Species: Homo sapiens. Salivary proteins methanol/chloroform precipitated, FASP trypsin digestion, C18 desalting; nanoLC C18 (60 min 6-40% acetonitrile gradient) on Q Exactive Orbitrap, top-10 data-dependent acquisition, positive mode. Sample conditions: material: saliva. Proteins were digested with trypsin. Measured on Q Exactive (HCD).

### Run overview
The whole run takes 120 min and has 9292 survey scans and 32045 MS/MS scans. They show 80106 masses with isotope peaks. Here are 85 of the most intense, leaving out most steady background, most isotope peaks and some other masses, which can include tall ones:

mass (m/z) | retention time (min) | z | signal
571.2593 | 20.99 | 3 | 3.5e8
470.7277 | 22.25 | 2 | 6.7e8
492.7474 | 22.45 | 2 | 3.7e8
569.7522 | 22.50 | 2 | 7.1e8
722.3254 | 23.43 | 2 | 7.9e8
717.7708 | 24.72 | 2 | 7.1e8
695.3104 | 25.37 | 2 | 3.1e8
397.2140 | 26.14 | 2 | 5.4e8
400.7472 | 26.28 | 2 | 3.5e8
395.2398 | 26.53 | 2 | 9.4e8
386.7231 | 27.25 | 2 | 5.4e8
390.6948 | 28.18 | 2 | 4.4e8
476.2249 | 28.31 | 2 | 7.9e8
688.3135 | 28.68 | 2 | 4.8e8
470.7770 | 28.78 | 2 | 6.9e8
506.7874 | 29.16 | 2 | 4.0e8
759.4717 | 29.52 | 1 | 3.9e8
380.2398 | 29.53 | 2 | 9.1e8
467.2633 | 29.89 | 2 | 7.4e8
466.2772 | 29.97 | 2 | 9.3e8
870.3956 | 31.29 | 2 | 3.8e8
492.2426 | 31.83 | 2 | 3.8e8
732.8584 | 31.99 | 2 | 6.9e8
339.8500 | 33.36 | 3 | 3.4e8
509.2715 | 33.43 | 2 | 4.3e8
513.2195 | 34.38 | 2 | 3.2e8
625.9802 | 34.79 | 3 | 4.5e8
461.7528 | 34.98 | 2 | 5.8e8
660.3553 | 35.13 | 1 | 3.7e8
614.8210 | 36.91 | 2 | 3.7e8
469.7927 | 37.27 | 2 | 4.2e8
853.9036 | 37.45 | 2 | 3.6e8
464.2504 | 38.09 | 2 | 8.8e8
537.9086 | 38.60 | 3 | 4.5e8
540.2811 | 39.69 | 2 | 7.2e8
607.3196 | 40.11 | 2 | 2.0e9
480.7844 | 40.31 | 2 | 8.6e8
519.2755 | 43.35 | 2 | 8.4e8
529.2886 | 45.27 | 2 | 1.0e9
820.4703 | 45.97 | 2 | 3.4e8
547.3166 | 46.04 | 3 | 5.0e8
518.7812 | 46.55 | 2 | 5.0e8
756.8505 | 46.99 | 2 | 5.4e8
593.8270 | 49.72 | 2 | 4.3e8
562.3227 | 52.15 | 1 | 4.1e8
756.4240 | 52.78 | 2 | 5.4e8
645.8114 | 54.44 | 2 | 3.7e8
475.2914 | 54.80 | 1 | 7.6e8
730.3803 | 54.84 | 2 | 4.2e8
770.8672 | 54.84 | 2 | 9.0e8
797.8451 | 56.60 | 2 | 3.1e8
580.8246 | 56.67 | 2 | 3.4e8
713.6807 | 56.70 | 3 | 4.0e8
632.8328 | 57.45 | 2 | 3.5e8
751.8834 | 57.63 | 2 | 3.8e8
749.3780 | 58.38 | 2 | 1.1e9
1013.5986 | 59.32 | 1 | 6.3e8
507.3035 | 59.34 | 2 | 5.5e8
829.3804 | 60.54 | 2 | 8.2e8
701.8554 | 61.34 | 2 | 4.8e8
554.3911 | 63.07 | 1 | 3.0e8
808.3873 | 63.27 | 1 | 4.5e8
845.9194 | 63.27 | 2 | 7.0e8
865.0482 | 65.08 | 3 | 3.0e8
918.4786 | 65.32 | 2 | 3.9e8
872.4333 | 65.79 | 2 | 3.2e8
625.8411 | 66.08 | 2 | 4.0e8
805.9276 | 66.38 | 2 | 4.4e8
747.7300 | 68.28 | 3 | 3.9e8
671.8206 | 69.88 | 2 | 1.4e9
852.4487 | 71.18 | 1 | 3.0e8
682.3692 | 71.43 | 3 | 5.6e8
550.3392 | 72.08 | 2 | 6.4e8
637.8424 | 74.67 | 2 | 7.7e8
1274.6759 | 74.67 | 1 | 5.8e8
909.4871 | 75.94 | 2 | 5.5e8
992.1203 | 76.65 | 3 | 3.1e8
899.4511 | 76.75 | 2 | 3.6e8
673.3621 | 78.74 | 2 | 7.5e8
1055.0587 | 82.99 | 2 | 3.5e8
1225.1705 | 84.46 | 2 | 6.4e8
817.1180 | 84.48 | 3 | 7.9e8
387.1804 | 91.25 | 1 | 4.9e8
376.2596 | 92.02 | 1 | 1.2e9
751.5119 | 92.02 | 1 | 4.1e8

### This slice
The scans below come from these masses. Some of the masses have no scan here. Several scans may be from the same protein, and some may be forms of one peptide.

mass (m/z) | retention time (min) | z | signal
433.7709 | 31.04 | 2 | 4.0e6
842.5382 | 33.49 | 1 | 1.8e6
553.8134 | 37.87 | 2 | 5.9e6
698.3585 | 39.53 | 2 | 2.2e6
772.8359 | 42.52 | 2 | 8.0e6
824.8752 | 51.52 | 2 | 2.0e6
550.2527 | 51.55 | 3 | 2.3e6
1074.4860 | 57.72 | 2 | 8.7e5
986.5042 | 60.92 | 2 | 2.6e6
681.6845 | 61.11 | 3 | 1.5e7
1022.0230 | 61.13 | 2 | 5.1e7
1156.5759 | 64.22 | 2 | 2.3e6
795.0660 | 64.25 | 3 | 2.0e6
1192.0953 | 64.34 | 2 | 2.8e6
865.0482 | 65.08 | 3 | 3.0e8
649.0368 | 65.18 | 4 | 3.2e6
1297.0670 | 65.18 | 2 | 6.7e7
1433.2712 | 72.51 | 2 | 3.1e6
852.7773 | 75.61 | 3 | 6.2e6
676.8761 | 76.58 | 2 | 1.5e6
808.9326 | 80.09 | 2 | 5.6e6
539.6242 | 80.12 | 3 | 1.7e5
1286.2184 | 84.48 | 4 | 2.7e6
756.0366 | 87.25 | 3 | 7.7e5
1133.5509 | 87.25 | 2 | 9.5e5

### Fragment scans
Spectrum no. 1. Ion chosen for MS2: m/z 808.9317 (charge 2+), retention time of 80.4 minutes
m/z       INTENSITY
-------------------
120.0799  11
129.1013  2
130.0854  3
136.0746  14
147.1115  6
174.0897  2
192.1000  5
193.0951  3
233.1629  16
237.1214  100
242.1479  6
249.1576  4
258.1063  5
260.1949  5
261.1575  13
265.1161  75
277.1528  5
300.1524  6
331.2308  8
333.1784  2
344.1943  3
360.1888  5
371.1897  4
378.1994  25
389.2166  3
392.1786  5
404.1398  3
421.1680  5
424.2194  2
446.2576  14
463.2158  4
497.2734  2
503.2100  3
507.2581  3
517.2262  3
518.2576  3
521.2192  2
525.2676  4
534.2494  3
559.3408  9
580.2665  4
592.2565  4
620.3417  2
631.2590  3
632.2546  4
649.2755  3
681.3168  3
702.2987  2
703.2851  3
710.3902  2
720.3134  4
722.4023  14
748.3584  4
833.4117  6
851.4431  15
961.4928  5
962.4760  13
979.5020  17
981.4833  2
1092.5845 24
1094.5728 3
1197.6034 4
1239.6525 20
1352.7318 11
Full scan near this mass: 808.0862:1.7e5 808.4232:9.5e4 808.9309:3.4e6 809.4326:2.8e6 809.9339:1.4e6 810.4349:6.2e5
Candidate: TYLFLQEYLDAIK
Match confidence: 99%
Protein: Serpin B3 (SERPINB3, P29508)
Annotated peaks: 237.1214 -> a2, 265.1161 -> b2, 378.1994 -> b3, 1092.5845 -> y9, 1239.6525 -> y10, 979.5020 -> y8, 233.1629 -> internal LF-CO, 851.4431 -> y7, 446.2576 -> y4, 136.0746 -> immonium Y, 722.4023 -> y6, 962.4760 -> y8-NH3, 261.1575 -> internal LF, 120.0799 -> immonium F, 1352.7318 -> y11, 559.3408 -> y5, 331.2308 -> y3, 242.1479 -> internal LQ, 147.1115 -> y1, 300.1524 -> internal LDA, 421.1680 -> internal QEY, 277.1528 -> internal YL, 392.1786 -> internal YLD, 258.1063 -> internal QE, 360.1888 -> b3-H2O, 961.4928 -> y8-H2O, 260.1949 -> y2, 463.2158 -> internal YLDA, 249.1576 -> internal YL-CO, 525.2676 -> b4, 371.1897 -> internal LQE, 534.2494 -> internal LQEY, 507.2581 -> b4-H2O, 389.2166 -> internal FLQ, 130.0854 -> y1-NH3, 518.2576 -> internal FLQE, 497.2734 -> a4, 424.2194 -> internal YLF, 521.2192 -> internal EYLD, 129.1013 -> y1-H2O

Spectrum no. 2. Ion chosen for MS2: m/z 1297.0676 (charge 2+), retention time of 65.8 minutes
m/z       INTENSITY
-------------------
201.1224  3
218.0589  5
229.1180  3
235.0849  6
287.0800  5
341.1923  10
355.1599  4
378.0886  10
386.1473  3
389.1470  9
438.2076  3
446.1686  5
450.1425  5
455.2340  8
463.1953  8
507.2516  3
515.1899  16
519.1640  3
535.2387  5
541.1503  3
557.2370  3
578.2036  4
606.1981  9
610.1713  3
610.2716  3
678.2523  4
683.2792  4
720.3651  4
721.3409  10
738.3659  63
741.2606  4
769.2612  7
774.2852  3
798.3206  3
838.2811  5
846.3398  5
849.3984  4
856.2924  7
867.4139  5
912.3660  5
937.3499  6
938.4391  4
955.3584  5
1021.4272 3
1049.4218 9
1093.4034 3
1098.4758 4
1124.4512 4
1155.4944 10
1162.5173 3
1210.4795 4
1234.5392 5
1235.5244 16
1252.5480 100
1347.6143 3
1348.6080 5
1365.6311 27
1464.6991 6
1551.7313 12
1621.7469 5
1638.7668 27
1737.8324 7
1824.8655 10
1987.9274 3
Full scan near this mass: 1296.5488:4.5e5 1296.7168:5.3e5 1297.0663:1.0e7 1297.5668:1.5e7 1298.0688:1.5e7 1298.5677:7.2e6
Candidate: DLC[Carbamidomethyl]GC[Carbamidomethyl]YSVSSVLPGC[Carbamidomethyl]AEPWNHGK
Match confidence: 99%
Protein: Immunoglobulin heavy constant alpha 1 (IGHA1, P01876)
Annotated peaks: 1252.5480 -> y11, 738.3659 -> y6, 1638.7668 -> y15, 1365.6311 -> y12, 515.1899 -> internal PGC[Carbamidomethyl]AE, 1235.5244 -> y11-NH3, 1551.7313 -> y14, 721.3409 -> y6-NH3, 378.0886 -> internal C[Carbamidomethyl]GC[Carbamidomethyl], 1155.4944 -> y10, 1824.8655 -> y17, 341.1923 -> y3, 389.1470 -> b3, 606.1981 -> b5, 455.2340 -> y4, 769.2612 -> b6, 1737.8324 -> y16, 856.2924 -> b7, 1464.6991 -> y13, 937.3499 -> b8-H2O, 838.2811 -> b7-H2O, 1234.5392 -> y11-H2O, 446.1686 -> b4, 1348.6080 -> y12-NH3, 535.2387 -> internal PWNH, 218.0589 -> internal C[Carbamidomethyl]G, 1621.7469 -> y15-NH3, 867.4139 -> y7, 955.3584 -> b8, 1098.4758 -> y9, 1210.4795 -> b11-H2O, 849.3984 -> y7-H2O, 938.4391 -> y8, 578.2036 -> a5, 541.1503 -> internal C[Carbamidomethyl]GC[Carbamidomethyl]Y, 386.1473 -> internal PGC[Carbamidomethyl]A, 201.1224 -> a2, 438.2076 -> y4-NH3, 1987.9274 -> y18, 1347.6143 -> y12-H2O, 229.1180 -> b2

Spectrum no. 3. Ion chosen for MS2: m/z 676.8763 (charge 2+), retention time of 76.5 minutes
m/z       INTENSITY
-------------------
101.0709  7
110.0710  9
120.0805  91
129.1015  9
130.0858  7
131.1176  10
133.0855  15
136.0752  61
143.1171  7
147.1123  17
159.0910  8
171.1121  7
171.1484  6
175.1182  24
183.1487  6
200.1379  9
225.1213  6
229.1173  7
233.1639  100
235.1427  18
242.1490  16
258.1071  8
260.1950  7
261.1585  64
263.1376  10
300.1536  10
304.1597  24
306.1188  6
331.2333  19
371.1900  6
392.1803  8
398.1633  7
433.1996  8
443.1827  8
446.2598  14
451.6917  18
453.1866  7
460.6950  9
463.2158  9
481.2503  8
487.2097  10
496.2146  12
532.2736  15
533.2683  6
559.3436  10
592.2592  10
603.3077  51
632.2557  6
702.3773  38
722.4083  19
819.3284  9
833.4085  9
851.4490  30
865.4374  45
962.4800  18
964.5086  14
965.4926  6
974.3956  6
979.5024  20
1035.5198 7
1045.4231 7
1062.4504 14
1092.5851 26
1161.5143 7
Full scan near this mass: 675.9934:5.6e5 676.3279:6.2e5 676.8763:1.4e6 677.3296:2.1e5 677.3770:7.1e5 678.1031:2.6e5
Relative to scan 1, this peptide measures about 264.11 Da lighter. Recurring here: that scan's y2, y3, y4, y5, y6, y7, y8 and y9. Moved by the same mass: scan 1's b4 to 261.1585 (b2 here).
Candidate: LFLQEYLDAIK
Match confidence: 99%
Protein: Serpin B3 (SERPINB3, P29508)
Annotated peaks: 233.1639 -> a2, 120.0805 -> immonium F, 261.1585 -> b2, 136.0752 -> immonium Y, 851.4490 -> y7, 1092.5851 -> y9, 979.5024 -> y8, 331.2333 -> y3, 722.4083 -> y6, 962.4800 -> y8-NH3, 147.1123 -> y1, 242.1490 -> internal LQ, 446.2598 -> y4, 559.3436 -> y5, 300.1536 -> internal LDA, 463.2158 -> internal YLDA, 129.1015 -> y1-H2O, 258.1071 -> internal QE, 392.1803 -> internal YLD, 481.2503 -> y8-H2O++, 101.0709 -> immonium Q, 229.1173 -> internal LD, 130.0858 -> y1-NH3, 260.1950 -> y2, 371.1900 -> internal LQE

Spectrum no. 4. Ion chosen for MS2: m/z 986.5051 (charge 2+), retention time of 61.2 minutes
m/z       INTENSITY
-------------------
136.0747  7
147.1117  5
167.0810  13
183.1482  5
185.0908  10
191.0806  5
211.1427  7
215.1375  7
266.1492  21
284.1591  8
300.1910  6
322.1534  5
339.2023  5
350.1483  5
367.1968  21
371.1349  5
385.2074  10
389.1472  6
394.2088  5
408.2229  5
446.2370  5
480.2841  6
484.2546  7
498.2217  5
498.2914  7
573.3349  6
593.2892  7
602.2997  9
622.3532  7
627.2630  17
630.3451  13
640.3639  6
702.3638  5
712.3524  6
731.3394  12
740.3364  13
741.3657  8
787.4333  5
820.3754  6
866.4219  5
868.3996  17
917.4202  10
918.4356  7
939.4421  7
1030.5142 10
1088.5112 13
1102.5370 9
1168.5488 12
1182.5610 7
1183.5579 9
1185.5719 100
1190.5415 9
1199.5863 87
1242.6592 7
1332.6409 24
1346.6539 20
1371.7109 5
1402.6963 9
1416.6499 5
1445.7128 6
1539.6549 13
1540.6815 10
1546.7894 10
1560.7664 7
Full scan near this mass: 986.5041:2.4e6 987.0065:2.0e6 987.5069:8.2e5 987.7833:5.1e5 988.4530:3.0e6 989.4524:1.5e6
Candidate: NPTVTLFPPSSEELQANK
Match confidence: 90%
Protein: Immunoglobulin lambda-1 light chain (P0DOX8) (or a close relative)
Annotated peaks: 1199.5863 -> y11, 1346.6539 -> y12, 627.2630 -> internal PPSSEE, 1102.5370 -> y10, 1183.5579 -> y11-NH3 iso1, 918.4356 -> y8, 1182.5610 -> y11-NH3, 1560.7664 -> y14, 573.3349 -> y5, 394.2088 -> b4-H2O, 147.1117 -> y1

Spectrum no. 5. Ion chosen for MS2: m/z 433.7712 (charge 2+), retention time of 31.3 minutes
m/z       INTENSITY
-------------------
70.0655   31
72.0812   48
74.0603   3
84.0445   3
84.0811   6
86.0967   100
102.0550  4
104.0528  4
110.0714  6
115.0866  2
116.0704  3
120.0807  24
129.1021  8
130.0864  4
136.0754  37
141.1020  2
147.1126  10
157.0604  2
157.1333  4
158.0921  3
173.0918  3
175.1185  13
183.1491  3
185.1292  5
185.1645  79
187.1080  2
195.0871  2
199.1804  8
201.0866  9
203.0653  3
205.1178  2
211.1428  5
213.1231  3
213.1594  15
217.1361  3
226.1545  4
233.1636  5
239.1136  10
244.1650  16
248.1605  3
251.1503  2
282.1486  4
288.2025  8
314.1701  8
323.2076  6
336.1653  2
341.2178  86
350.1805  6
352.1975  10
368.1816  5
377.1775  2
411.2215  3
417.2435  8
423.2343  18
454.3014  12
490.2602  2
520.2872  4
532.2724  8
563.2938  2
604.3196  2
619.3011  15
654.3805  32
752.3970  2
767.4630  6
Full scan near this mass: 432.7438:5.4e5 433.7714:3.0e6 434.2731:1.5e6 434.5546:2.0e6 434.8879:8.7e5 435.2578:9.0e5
Candidate: LGLEIPPK
Match confidence: 95%
Protein: Phosphatidylserine decarboxylase proenzyme, mitochondrial (PISD, Q9UG56)
Annotated peaks: 86.0967 -> immonium L/I, 341.2178 -> y3, 70.0655 -> immonium P, 244.1650 -> y2, 454.3014 -> y4, 147.1126 -> y1, 129.1021 -> y1-H2O, 323.2076 -> y3-H2O, 84.0811 -> immonium K-NH3, 130.0864 -> y1-NH3, 226.1545 -> y2-H2O, 102.0550 -> immonium E, 84.0445 -> immonium E-H2O

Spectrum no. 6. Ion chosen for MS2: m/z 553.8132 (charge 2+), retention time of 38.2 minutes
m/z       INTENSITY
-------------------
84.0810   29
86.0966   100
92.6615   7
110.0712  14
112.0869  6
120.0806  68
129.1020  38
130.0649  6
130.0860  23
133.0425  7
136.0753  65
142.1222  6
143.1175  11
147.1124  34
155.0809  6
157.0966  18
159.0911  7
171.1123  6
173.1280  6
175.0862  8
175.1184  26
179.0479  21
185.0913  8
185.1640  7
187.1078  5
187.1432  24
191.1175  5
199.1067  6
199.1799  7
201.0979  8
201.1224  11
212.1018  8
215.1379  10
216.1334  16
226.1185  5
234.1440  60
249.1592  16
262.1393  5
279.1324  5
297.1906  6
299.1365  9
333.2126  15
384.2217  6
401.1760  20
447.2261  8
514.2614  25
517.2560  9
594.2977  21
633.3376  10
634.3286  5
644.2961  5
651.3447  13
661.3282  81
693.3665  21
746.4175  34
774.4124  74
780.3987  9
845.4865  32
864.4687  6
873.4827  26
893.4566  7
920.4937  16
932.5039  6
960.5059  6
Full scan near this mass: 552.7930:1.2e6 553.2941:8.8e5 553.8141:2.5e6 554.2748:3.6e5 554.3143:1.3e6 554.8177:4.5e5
Candidate: REDLFIVSK
Match confidence: 99%
Protein: Aldo-keto reductase family 1 member B10 (AKR1B10, O60218) (or a close relative)
Annotated peaks: 86.0966 -> immonium L/I, 661.3282 -> b5, 774.4124 -> b6, 120.0806 -> immonium F, 234.1440 -> y2, 129.1020 -> y1-H2O, 147.1124 -> y1, 746.4175 -> a6, 845.4865 -> a7, 84.0810 -> immonium K-NH3, 873.4827 -> b7, 514.2614 -> b4, 130.0860 -> y1-NH3, 401.1760 -> b3, 216.1334 -> y2-H2O, 333.2126 -> y3, 633.3376 -> a5, 215.1379 -> y4-NH3++, 112.0869 -> immonium R-NH3, 960.5059 -> b8, 932.5039 -> y8-H2O, 644.2961 -> b5-NH3, 187.1078 -> internal VS

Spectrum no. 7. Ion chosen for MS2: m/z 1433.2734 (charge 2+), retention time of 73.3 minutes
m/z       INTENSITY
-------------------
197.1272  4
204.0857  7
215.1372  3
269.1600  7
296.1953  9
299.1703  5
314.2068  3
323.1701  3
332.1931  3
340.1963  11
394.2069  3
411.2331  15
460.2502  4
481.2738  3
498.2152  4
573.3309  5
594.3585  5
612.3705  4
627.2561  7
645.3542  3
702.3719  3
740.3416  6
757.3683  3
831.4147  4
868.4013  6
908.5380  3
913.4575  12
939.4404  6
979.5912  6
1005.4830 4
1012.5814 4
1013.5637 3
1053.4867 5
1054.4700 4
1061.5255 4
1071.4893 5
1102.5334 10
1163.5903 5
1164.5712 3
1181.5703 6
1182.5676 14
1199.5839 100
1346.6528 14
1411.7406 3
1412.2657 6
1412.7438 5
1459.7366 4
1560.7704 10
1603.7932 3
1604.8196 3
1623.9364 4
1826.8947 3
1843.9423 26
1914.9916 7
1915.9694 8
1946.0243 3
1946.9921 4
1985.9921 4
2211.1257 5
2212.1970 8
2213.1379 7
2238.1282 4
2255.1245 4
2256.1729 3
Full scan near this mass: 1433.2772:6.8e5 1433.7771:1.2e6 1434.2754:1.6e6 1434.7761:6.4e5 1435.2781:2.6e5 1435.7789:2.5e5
Relative to scan 4, this peptide measures about 893.54 Da heavier. Shared peaks include scan 4's y5, y10, y11, y12 and y14.
Candidate: VTVLGQPKANPTVTLFPPSSEELQANK
Match confidence: 85%
Protein: Immunoglobulin lambda-1 light chain (P0DOX8) (or a close relative)
Annotated peaks: 1199.5839 -> y11, 411.2331 -> internal GQPK, 1346.6528 -> y12, 1182.5676 -> y11-NH3, 1560.7704 -> y14, 1102.5334 -> y10, 296.1953 -> internal TVL-H2O, 627.2561 -> internal PPSSEE, 1181.5703 -> y11-H2O, 299.1703 -> internal LGQ, 573.3309 -> y5, 498.2152 -> internal PPSSE, 1005.4830 -> y9, 460.2502 -> y4, 1459.7366 -> y13, 831.4147 -> y7, 702.3719 -> y6, 314.2068 -> internal TVL, 332.1931 -> y3

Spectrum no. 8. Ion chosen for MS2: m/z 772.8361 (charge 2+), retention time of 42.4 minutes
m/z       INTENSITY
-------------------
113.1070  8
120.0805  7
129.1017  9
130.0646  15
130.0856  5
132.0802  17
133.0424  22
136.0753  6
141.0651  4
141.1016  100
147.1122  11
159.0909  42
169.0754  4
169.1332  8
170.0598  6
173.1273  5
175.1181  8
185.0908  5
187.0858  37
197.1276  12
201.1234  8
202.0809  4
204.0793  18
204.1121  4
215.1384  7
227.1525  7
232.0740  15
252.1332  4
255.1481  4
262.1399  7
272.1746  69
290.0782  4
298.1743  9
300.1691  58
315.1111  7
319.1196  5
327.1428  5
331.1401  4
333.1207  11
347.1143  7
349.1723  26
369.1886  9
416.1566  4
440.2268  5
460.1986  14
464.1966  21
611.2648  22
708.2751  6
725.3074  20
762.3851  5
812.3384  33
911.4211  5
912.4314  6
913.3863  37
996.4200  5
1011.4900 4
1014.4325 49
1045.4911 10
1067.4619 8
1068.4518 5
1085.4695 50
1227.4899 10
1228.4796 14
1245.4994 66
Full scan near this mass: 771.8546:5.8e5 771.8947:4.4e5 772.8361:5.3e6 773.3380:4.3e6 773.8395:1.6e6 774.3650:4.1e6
Candidate: LWC[Carbamidomethyl]ATTSNFDSDK
Match confidence: 99%
Protein: Matrix metalloproteinase-9 (MMP9, P14780)
Annotated peaks: 272.1746 -> a2, 1245.4994 -> y11, 300.1691 -> b2, 1085.4695 -> y10, 1014.4325 -> y9, 159.0909 -> immonium W, 913.3863 -> y8, 812.3384 -> y7, 349.1723 -> y3, 133.0424 -> immonium C(cam), 611.2648 -> y5, 464.1966 -> y4, 725.3074 -> y6, 204.0793 -> internal C[Carbamidomethyl]A-CO, 232.0740 -> internal C[Carbamidomethyl]A, 1228.4796 -> y11-NH3, 460.1986 -> b3, 333.1207 -> internal C[Carbamidomethyl]AT, 147.1122 -> y1, 1227.4899 -> y11-H2O, 129.1017 -> y1-H2O, 1067.4619 -> y10-H2O, 315.1111 -> internal C[Carbamidomethyl]AT-H2O, 262.1399 -> y2, 120.0805 -> immonium F, 347.1143 -> internal WC[Carbamidomethyl], 708.2751 -> y6-NH3, 996.4200 -> y9-H2O, 319.1196 -> internal WC[Carbamidomethyl]-CO, 1068.4518 -> y10-NH3, 130.0856 -> y1-NH3, 202.0809 -> internal SN

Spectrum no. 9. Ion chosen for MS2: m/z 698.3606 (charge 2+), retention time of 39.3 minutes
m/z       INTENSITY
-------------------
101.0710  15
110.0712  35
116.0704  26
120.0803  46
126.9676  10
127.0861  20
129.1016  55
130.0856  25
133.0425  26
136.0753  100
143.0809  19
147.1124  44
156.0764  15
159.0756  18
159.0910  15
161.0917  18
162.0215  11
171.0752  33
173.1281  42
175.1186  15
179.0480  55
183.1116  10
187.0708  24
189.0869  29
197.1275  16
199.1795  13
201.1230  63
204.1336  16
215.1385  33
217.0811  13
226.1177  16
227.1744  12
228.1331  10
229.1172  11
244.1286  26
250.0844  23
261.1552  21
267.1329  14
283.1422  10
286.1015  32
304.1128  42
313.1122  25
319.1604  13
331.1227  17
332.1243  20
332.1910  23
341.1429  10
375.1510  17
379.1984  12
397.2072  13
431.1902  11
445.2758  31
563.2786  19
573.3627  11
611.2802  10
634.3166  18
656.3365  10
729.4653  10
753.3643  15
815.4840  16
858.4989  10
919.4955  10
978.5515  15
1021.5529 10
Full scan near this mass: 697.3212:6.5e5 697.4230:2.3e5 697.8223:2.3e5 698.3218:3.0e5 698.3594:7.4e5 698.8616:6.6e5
Candidate: STDAYELK[Carbamyl]IANK
Match confidence: 85%
Protein: Serpin B3 (SERPINB3, P29508) (or a close relative)
Annotated peaks: 136.0753 -> immonium Y, 129.1016 -> y1-H2O, 147.1124 -> y1, 304.1128 -> b3, 171.0752 -> b2-H2O, 286.1015 -> b3-H2O, 445.2758 -> y4, 189.0869 -> b2, 244.1286 -> y2-NH3, 130.0856 -> y1-NH3, 332.1910 -> y3, 261.1552 -> y2, 161.0917 -> a2, 375.1510 -> b4, 1021.5529 -> y8, 858.4989 -> y7, 729.4653 -> y6

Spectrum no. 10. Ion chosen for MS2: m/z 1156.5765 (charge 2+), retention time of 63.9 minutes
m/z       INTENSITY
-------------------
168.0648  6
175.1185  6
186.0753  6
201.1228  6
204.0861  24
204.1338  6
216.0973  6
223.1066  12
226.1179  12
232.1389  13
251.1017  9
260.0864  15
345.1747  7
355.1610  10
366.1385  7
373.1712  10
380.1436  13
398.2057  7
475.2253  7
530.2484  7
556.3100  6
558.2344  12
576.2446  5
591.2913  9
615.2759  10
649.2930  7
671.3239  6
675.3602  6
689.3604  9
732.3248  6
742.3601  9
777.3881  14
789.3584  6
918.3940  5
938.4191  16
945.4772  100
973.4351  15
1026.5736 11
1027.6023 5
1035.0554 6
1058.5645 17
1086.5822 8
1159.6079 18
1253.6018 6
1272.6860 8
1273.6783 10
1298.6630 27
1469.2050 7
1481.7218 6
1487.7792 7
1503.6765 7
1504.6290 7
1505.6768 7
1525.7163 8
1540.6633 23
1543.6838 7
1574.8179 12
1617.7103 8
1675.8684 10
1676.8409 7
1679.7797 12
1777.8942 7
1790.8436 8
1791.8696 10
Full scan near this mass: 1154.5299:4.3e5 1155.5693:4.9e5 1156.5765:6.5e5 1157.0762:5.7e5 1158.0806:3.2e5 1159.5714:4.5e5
Candidate: SGDLYTTSSQLTLPATQC[Carbamidomethyl]LAGK
Match confidence: 99%
Protein: Immunoglobulin heavy constant alpha 1 (IGHA1, P01876)
Annotated peaks: 945.4772 -> y9, 1159.6079 -> y11, 1058.5645 -> y10, 260.0864 -> b3, 777.3881 -> y7, 558.2344 -> internal PATQC[Carbamidomethyl], 1574.8179 -> y15, 1675.8684 -> y16, 373.1712 -> b4, 355.1610 -> b4-H2O, 1273.6783 -> y12 iso1, 1272.6860 -> y12, 1487.7792 -> y14, 345.1747 -> a4, 204.1338 -> y2

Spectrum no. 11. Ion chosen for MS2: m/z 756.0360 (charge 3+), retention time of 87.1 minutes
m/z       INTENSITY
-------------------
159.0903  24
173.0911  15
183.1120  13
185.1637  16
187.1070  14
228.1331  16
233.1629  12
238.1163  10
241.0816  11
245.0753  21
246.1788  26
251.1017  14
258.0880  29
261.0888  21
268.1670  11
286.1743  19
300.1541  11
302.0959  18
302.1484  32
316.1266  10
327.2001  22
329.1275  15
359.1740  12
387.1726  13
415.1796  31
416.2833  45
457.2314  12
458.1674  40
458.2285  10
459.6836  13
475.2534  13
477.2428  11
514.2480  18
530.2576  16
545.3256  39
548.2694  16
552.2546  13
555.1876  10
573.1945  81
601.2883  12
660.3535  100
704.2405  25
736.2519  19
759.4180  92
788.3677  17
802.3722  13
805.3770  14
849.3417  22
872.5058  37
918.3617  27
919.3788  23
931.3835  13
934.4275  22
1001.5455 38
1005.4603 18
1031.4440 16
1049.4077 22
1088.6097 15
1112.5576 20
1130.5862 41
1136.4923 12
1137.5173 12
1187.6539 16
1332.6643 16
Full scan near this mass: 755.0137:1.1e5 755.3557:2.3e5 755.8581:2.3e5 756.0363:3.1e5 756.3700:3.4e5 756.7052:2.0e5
Candidate: ATFLDAWEAMEELVDEGLVK
Match confidence: 99%
Protein: Aldo-keto reductase family 1 member B10 (AKR1B10, O60218)
Annotated peaks: 660.3535 -> y6, 759.4180 -> y7, 416.2833 -> y4, 1130.5862 -> y10, 545.3256 -> y5, 1001.5455 -> y9, 872.5058 -> y8, 302.1484 -> b3-H2O, 415.1796 -> internal DEGL, 246.1788 -> y2, 159.0903 -> immonium W, 934.4275 -> b8, 245.0753 -> internal DE, 261.0888 -> internal ME, 1005.4603 -> b9, 302.0959 -> internal DEG, 530.2576 -> b5-H2O, 1332.6643 -> y12, 548.2694 -> b5, 173.0911 -> b2, 805.3770 -> b7, 1136.4923 -> b10, 601.2883 -> b6-H2O, 300.1541 -> internal LDA, 316.1266 -> internal WE

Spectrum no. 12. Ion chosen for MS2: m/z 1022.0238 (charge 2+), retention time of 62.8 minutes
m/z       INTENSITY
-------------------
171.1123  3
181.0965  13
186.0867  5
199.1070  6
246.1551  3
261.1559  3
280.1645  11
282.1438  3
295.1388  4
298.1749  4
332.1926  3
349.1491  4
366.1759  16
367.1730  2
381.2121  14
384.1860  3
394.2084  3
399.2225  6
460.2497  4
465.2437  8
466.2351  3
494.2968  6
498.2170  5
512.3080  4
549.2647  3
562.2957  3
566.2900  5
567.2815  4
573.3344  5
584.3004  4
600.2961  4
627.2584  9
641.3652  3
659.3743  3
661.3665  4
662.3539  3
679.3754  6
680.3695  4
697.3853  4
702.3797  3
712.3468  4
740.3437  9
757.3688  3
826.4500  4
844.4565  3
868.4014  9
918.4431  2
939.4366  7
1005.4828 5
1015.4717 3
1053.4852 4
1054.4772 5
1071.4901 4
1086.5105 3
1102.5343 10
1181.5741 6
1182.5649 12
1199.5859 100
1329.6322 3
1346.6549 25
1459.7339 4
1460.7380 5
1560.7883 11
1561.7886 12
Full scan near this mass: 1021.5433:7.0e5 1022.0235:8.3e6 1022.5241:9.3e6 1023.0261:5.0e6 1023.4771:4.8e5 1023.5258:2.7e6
Compared with scan 4, this peptide measures about 71.04 Da heavier. Recurring here: scan 4's y5, y8, y10, y11, y12 and y14.
Candidate: ANPTVTLFPPSSEELQANK
Match confidence: 99%
Protein: Immunoglobulin lambda-1 light chain (P0DOX8) (or a close relative)
Annotated peaks: 1199.5859 -> y11, 1346.6549 -> y12, 366.1759 -> b4-H2O, 181.0965 -> internal PT-H2O, 1182.5649 -> y11-NH3, 1561.7886 -> y14 iso1, 1560.7883 -> y14, 280.1645 -> internal PTV-H2O, 1102.5343 -> y10, 627.2584 -> internal PPSSEE, 465.2437 -> b5-H2O, 399.2225 -> internal PTVT, 1181.5741 -> y11-H2O, 199.1070 -> internal PT, 679.3754 -> b7-H2O, 573.3344 -> y5, 1005.4828 -> y9, 498.2170 -> internal PPSSE, 566.2900 -> b6-H2O, 186.0867 -> b2, 1460.7380 -> y13 iso1, 1459.7339 -> y13, 460.2497 -> y4, 584.3004 -> b6, 298.1749 -> internal PTV, 567.2815 -> b6-NH3, 697.3853 -> b7, 512.3080 -> internal PTVTL, 600.2961 -> y11++, 826.4500 -> b8-H2O, 384.1860 -> b4, 702.3797 -> y6, 844.4565 -> b8, 1329.6322 -> y12-NH3, 332.1926 -> y3, 282.1438 -> internal PPS, 261.1559 -> y2, 171.1123 -> internal PT-CO, 659.3743 -> internal PTVTLF, 918.4431 -> y8

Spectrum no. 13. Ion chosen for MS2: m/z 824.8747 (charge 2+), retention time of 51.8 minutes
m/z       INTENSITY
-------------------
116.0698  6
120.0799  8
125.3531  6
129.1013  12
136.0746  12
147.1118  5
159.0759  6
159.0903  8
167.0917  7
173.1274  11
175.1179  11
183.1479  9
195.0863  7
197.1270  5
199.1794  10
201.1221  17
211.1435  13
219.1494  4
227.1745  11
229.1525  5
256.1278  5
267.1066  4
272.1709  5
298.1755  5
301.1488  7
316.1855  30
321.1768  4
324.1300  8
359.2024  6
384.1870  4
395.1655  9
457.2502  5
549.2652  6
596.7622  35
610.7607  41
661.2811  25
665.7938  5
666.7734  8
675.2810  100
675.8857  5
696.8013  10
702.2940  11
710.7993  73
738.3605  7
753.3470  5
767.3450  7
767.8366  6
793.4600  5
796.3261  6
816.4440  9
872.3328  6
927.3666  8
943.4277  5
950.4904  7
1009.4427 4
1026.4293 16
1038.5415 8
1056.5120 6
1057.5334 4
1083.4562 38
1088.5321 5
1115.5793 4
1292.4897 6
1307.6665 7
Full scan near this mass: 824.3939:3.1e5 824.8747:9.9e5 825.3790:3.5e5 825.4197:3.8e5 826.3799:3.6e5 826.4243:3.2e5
Candidate: KGDTFSC[Carbamidomethyl]MVGHEALP
Match confidence: 99%
Protein: Immunoglobulin heavy constant alpha 1 (IGHA1, P01876)
Annotated peaks: 675.2810 -> b12++, 710.7993 -> b13++, 610.7607 -> b11++, 1083.4562 -> b10, 1026.4293 -> b9, 211.1435 -> y2-H2O, 395.1655 -> internal GHEA, 666.7734 -> b12-NH3++, 120.0799 -> immonium F, 324.1300 -> internal GHE, 927.3666 -> b8, 767.3450 -> b14++, 301.1488 -> b3, 195.0863 -> internal GH, 167.0917 -> internal GH-CO, 796.3261 -> b7, 549.2652 -> b5, 116.0698 -> y1, 229.1525 -> y2, 665.7938 -> y12-H2O++, 267.1066 -> internal HE, 384.1870 -> b4-H2O

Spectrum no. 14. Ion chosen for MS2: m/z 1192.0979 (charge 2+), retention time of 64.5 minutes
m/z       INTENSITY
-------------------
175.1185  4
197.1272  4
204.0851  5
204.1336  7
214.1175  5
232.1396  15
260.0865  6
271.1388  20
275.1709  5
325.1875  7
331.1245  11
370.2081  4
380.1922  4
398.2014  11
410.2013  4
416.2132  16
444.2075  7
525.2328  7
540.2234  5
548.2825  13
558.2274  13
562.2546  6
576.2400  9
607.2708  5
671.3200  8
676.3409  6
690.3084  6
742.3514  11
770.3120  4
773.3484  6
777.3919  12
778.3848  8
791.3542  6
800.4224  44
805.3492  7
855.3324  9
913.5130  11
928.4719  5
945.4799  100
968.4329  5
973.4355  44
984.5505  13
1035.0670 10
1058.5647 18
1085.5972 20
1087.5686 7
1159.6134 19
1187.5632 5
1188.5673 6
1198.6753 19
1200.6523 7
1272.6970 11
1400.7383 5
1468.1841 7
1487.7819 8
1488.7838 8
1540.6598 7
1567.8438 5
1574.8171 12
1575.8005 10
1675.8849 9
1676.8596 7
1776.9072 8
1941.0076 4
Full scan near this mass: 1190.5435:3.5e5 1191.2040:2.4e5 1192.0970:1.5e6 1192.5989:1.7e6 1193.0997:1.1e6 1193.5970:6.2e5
Against scan 10, the neutral mass is about 71.04 Da heavier. Shared peaks include that scan's y2, y7, y9, y10, y11, y12, y14 and y15. Moved by the same mass: scan 10's b3 to 331.1245 (b4 here), b4 to 444.2075 (b5 here).
Candidate: ASGDLYTTSSQLTLPATQC[Carbamidomethyl]LAGK
Match confidence: 99%
Protein: Immunoglobulin heavy constant alpha 1 (IGHA1, P01876)
Annotated peaks: 945.4799 -> y9, 1159.6134 -> y11, 1058.5647 -> y10, 416.2132 -> a5, 548.2825 -> y5, 777.3919 -> y7, 1574.8171 -> y15, 331.1245 -> b4, 1272.6970 -> y12, 398.2014 -> internal PATQ, 1776.9072 -> y17, 1488.7838 -> y14 iso1, 671.3200 -> internal PATQC[Carbamidomethyl]L, 1487.7819 -> y14, 204.1336 -> y2, 444.2075 -> b5, 260.0865 -> internal SGD, 676.3409 -> y6, 791.3542 -> b8-H2O, 690.3084 -> b7-H2O, 607.2708 -> b6, 1400.7383 -> y13, 275.1709 -> y3

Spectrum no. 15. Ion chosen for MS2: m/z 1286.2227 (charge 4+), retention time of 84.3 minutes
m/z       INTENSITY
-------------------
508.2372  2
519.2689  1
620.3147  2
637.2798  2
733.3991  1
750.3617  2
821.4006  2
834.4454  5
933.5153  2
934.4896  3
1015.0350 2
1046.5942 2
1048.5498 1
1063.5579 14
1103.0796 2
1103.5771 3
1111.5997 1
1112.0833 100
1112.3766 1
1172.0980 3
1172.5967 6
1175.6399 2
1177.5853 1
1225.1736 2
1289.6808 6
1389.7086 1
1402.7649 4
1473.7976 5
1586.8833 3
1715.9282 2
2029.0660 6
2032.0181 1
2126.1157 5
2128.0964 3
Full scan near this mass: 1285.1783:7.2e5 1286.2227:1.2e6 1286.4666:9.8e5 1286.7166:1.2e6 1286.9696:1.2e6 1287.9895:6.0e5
Candidate: none found

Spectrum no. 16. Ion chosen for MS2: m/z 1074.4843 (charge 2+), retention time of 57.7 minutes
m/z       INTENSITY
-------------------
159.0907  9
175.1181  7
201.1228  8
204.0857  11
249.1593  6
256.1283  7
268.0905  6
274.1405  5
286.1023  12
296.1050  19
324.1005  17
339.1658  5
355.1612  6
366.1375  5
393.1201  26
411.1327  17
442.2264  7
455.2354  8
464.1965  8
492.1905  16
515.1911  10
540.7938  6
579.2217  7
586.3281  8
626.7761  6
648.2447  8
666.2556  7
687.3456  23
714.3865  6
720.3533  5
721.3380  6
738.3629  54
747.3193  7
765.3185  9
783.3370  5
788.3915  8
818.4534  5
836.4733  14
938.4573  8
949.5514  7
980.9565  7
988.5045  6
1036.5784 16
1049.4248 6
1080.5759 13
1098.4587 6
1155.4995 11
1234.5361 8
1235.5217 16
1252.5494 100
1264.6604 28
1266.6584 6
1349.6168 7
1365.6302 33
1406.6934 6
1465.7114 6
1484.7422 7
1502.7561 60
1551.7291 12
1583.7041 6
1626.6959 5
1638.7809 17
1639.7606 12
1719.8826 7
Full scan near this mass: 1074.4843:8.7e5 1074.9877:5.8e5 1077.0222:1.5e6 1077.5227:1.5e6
Compared with scan 2, this peptide measures about 445.17 Da lighter. Recurring here: that scan's y6, y8, y9, y10, y11, y12, y14 and y15. Shifted by that mass: that scan's b6 to 324.1005 (b2 here), b7 to 411.1327 (b3 here).
Candidate: C[Carbamidomethyl]YSVSSVLPGC[Carbamidomethyl]AEPWNHGK
Match confidence: 99%
Protein: Immunoglobulin heavy constant alpha 1 (IGHA1, P01876)
Annotated peaks: 1252.5494 -> y11, 738.3629 -> y6, 1365.6302 -> y12, 393.1201 -> b3-H2O, 296.1050 -> a2, 324.1005 -> b2, 411.1327 -> b3, 1638.7809 -> y15, 1235.5217 -> y11-NH3, 492.1905 -> b4-H2O, 1551.7291 -> y14, 1155.4995 -> y10, 515.1911 -> internal PGC[Carbamidomethyl]AE, 765.3185 -> b7-H2O, 159.0907 -> immonium W, 455.2354 -> y4, 1234.5361 -> y11-H2O, 938.4573 -> y8, 579.2217 -> b5-H2O, 666.2556 -> b6-H2O, 256.1283 -> internal SVS-H2O, 626.7761 -> y11++, 1098.4587 -> y9, 721.3380 -> y6-NH3, 274.1405 -> internal SVS, 783.3370 -> b7

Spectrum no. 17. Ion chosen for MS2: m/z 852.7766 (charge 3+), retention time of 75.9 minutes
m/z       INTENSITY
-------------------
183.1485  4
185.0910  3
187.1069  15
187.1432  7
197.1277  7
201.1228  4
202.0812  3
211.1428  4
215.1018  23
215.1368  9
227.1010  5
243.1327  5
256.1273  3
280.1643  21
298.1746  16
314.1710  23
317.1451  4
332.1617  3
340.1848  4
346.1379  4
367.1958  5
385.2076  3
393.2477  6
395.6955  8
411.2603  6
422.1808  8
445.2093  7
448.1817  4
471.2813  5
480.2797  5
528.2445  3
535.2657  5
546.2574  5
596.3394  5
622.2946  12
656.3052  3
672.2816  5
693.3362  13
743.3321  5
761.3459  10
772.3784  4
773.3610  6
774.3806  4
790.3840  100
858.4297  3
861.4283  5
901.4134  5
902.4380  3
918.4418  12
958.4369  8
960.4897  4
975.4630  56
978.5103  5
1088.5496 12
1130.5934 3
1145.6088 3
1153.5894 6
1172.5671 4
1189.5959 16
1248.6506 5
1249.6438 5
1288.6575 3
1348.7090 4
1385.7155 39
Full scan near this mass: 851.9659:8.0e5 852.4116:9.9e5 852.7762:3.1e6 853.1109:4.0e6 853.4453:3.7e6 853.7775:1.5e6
Candidate: no confident match

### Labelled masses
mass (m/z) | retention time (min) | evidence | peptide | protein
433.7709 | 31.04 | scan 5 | LGLEIPPK | PISD
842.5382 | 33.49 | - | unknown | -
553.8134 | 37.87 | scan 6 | REDLFIVSK | AKR1B10 (or a close relative)
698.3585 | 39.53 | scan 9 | STDAYELK[Carbamyl]IANK | SERPINB3 (or a close relative)
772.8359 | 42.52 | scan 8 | LWC[Carbamidomethyl]ATTSNFDSDK | MMP9
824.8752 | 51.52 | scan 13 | KGDTFSC[Carbamidomethyl]MVGHEALP | IGHA1
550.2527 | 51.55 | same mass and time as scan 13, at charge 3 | KGDTFSC[Carbamidomethyl]MVGHEALP | IGHA1
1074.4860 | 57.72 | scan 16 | C[Carbamidomethyl]YSVSSVLPGC[Carbamidomethyl]AEPWNHGK | IGHA1
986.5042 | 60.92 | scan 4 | NPTVTLFPPSSEELQANK | Immunoglobulin lambda-1 light chain (P0DOX8) (or a close relative)
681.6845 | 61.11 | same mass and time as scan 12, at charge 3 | ANPTVTLFPPSSEELQANK | Immunoglobulin lambda-1 light chain (P0DOX8) (or a close relative)
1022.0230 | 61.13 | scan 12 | ANPTVTLFPPSSEELQANK | Immunoglobulin lambda-1 light chain (P0DOX8) (or a close relative)
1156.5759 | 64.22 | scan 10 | SGDLYTTSSQLTLPATQC[Carbamidomethyl]LAGK | IGHA1
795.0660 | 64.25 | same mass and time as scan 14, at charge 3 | ASGDLYTTSSQLTLPATQC[Carbamidomethyl]LAGK | IGHA1
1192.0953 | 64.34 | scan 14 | ASGDLYTTSSQLTLPATQC[Carbamidomethyl]LAGK | IGHA1
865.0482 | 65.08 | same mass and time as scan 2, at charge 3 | DLC[Carbamidomethyl]GC[Carbamidomethyl]YSVSSVLPGC[Carbamidomethyl]AEPWNHGK | IGHA1
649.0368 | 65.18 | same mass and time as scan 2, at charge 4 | DLC[Carbamidomethyl]GC[Carbamidomethyl]YSVSSVLPGC[Carbamidomethyl]AEPWNHGK | IGHA1
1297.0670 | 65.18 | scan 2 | DLC[Carbamidomethyl]GC[Carbamidomethyl]YSVSSVLPGC[Carbamidomethyl]AEPWNHGK | IGHA1
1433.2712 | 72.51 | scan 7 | VTVLGQPKANPTVTLFPPSSEELQANK | Immunoglobulin lambda-1 light chain (P0DOX8) (or a close relative)
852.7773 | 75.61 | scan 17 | unknown | -
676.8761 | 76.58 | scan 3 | LFLQEYLDAIK | SERPINB3
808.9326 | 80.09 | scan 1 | TYLFLQEYLDAIK | SERPINB3
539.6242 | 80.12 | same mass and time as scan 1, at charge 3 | TYLFLQEYLDAIK | SERPINB3
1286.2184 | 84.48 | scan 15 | unknown | -
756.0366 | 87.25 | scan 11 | ATFLDAWEAMEELVDEGLVK | AKR1B10
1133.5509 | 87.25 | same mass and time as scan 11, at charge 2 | ATFLDAWEAMEELVDEGLVK | AKR1B10

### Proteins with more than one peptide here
- Scans 1, 3 and 9: 3 peptides of Serpin B3 (SERPINB3, P29508). These scans cover residues 95-106 and 112-124 of its 390 residues. 1 of the peptides could also come from a close relative.
- Scans 2, 10, 13, 14 and 16: 5 peptides of Immunoglobulin heavy constant alpha 1 (IGHA1, P01876). These scans cover residues 59-81, 178-200 and 307-321 of its 398 residues.
- Scans 4, 7 and 12: 3 peptides of Immunoglobulin lambda-1 light chain (P0DOX8). These scans cover residues 107-133 of its 216 residues. Each could also come from a close relative.
- Scans 6 and 11: 2 peptides of Aldo-keto reductase family 1 member B10 (AKR1B10, O60218). These scans cover residues 70-78 and 136-155 of its 316 residues. 1 of the peptides could also come from a close relative.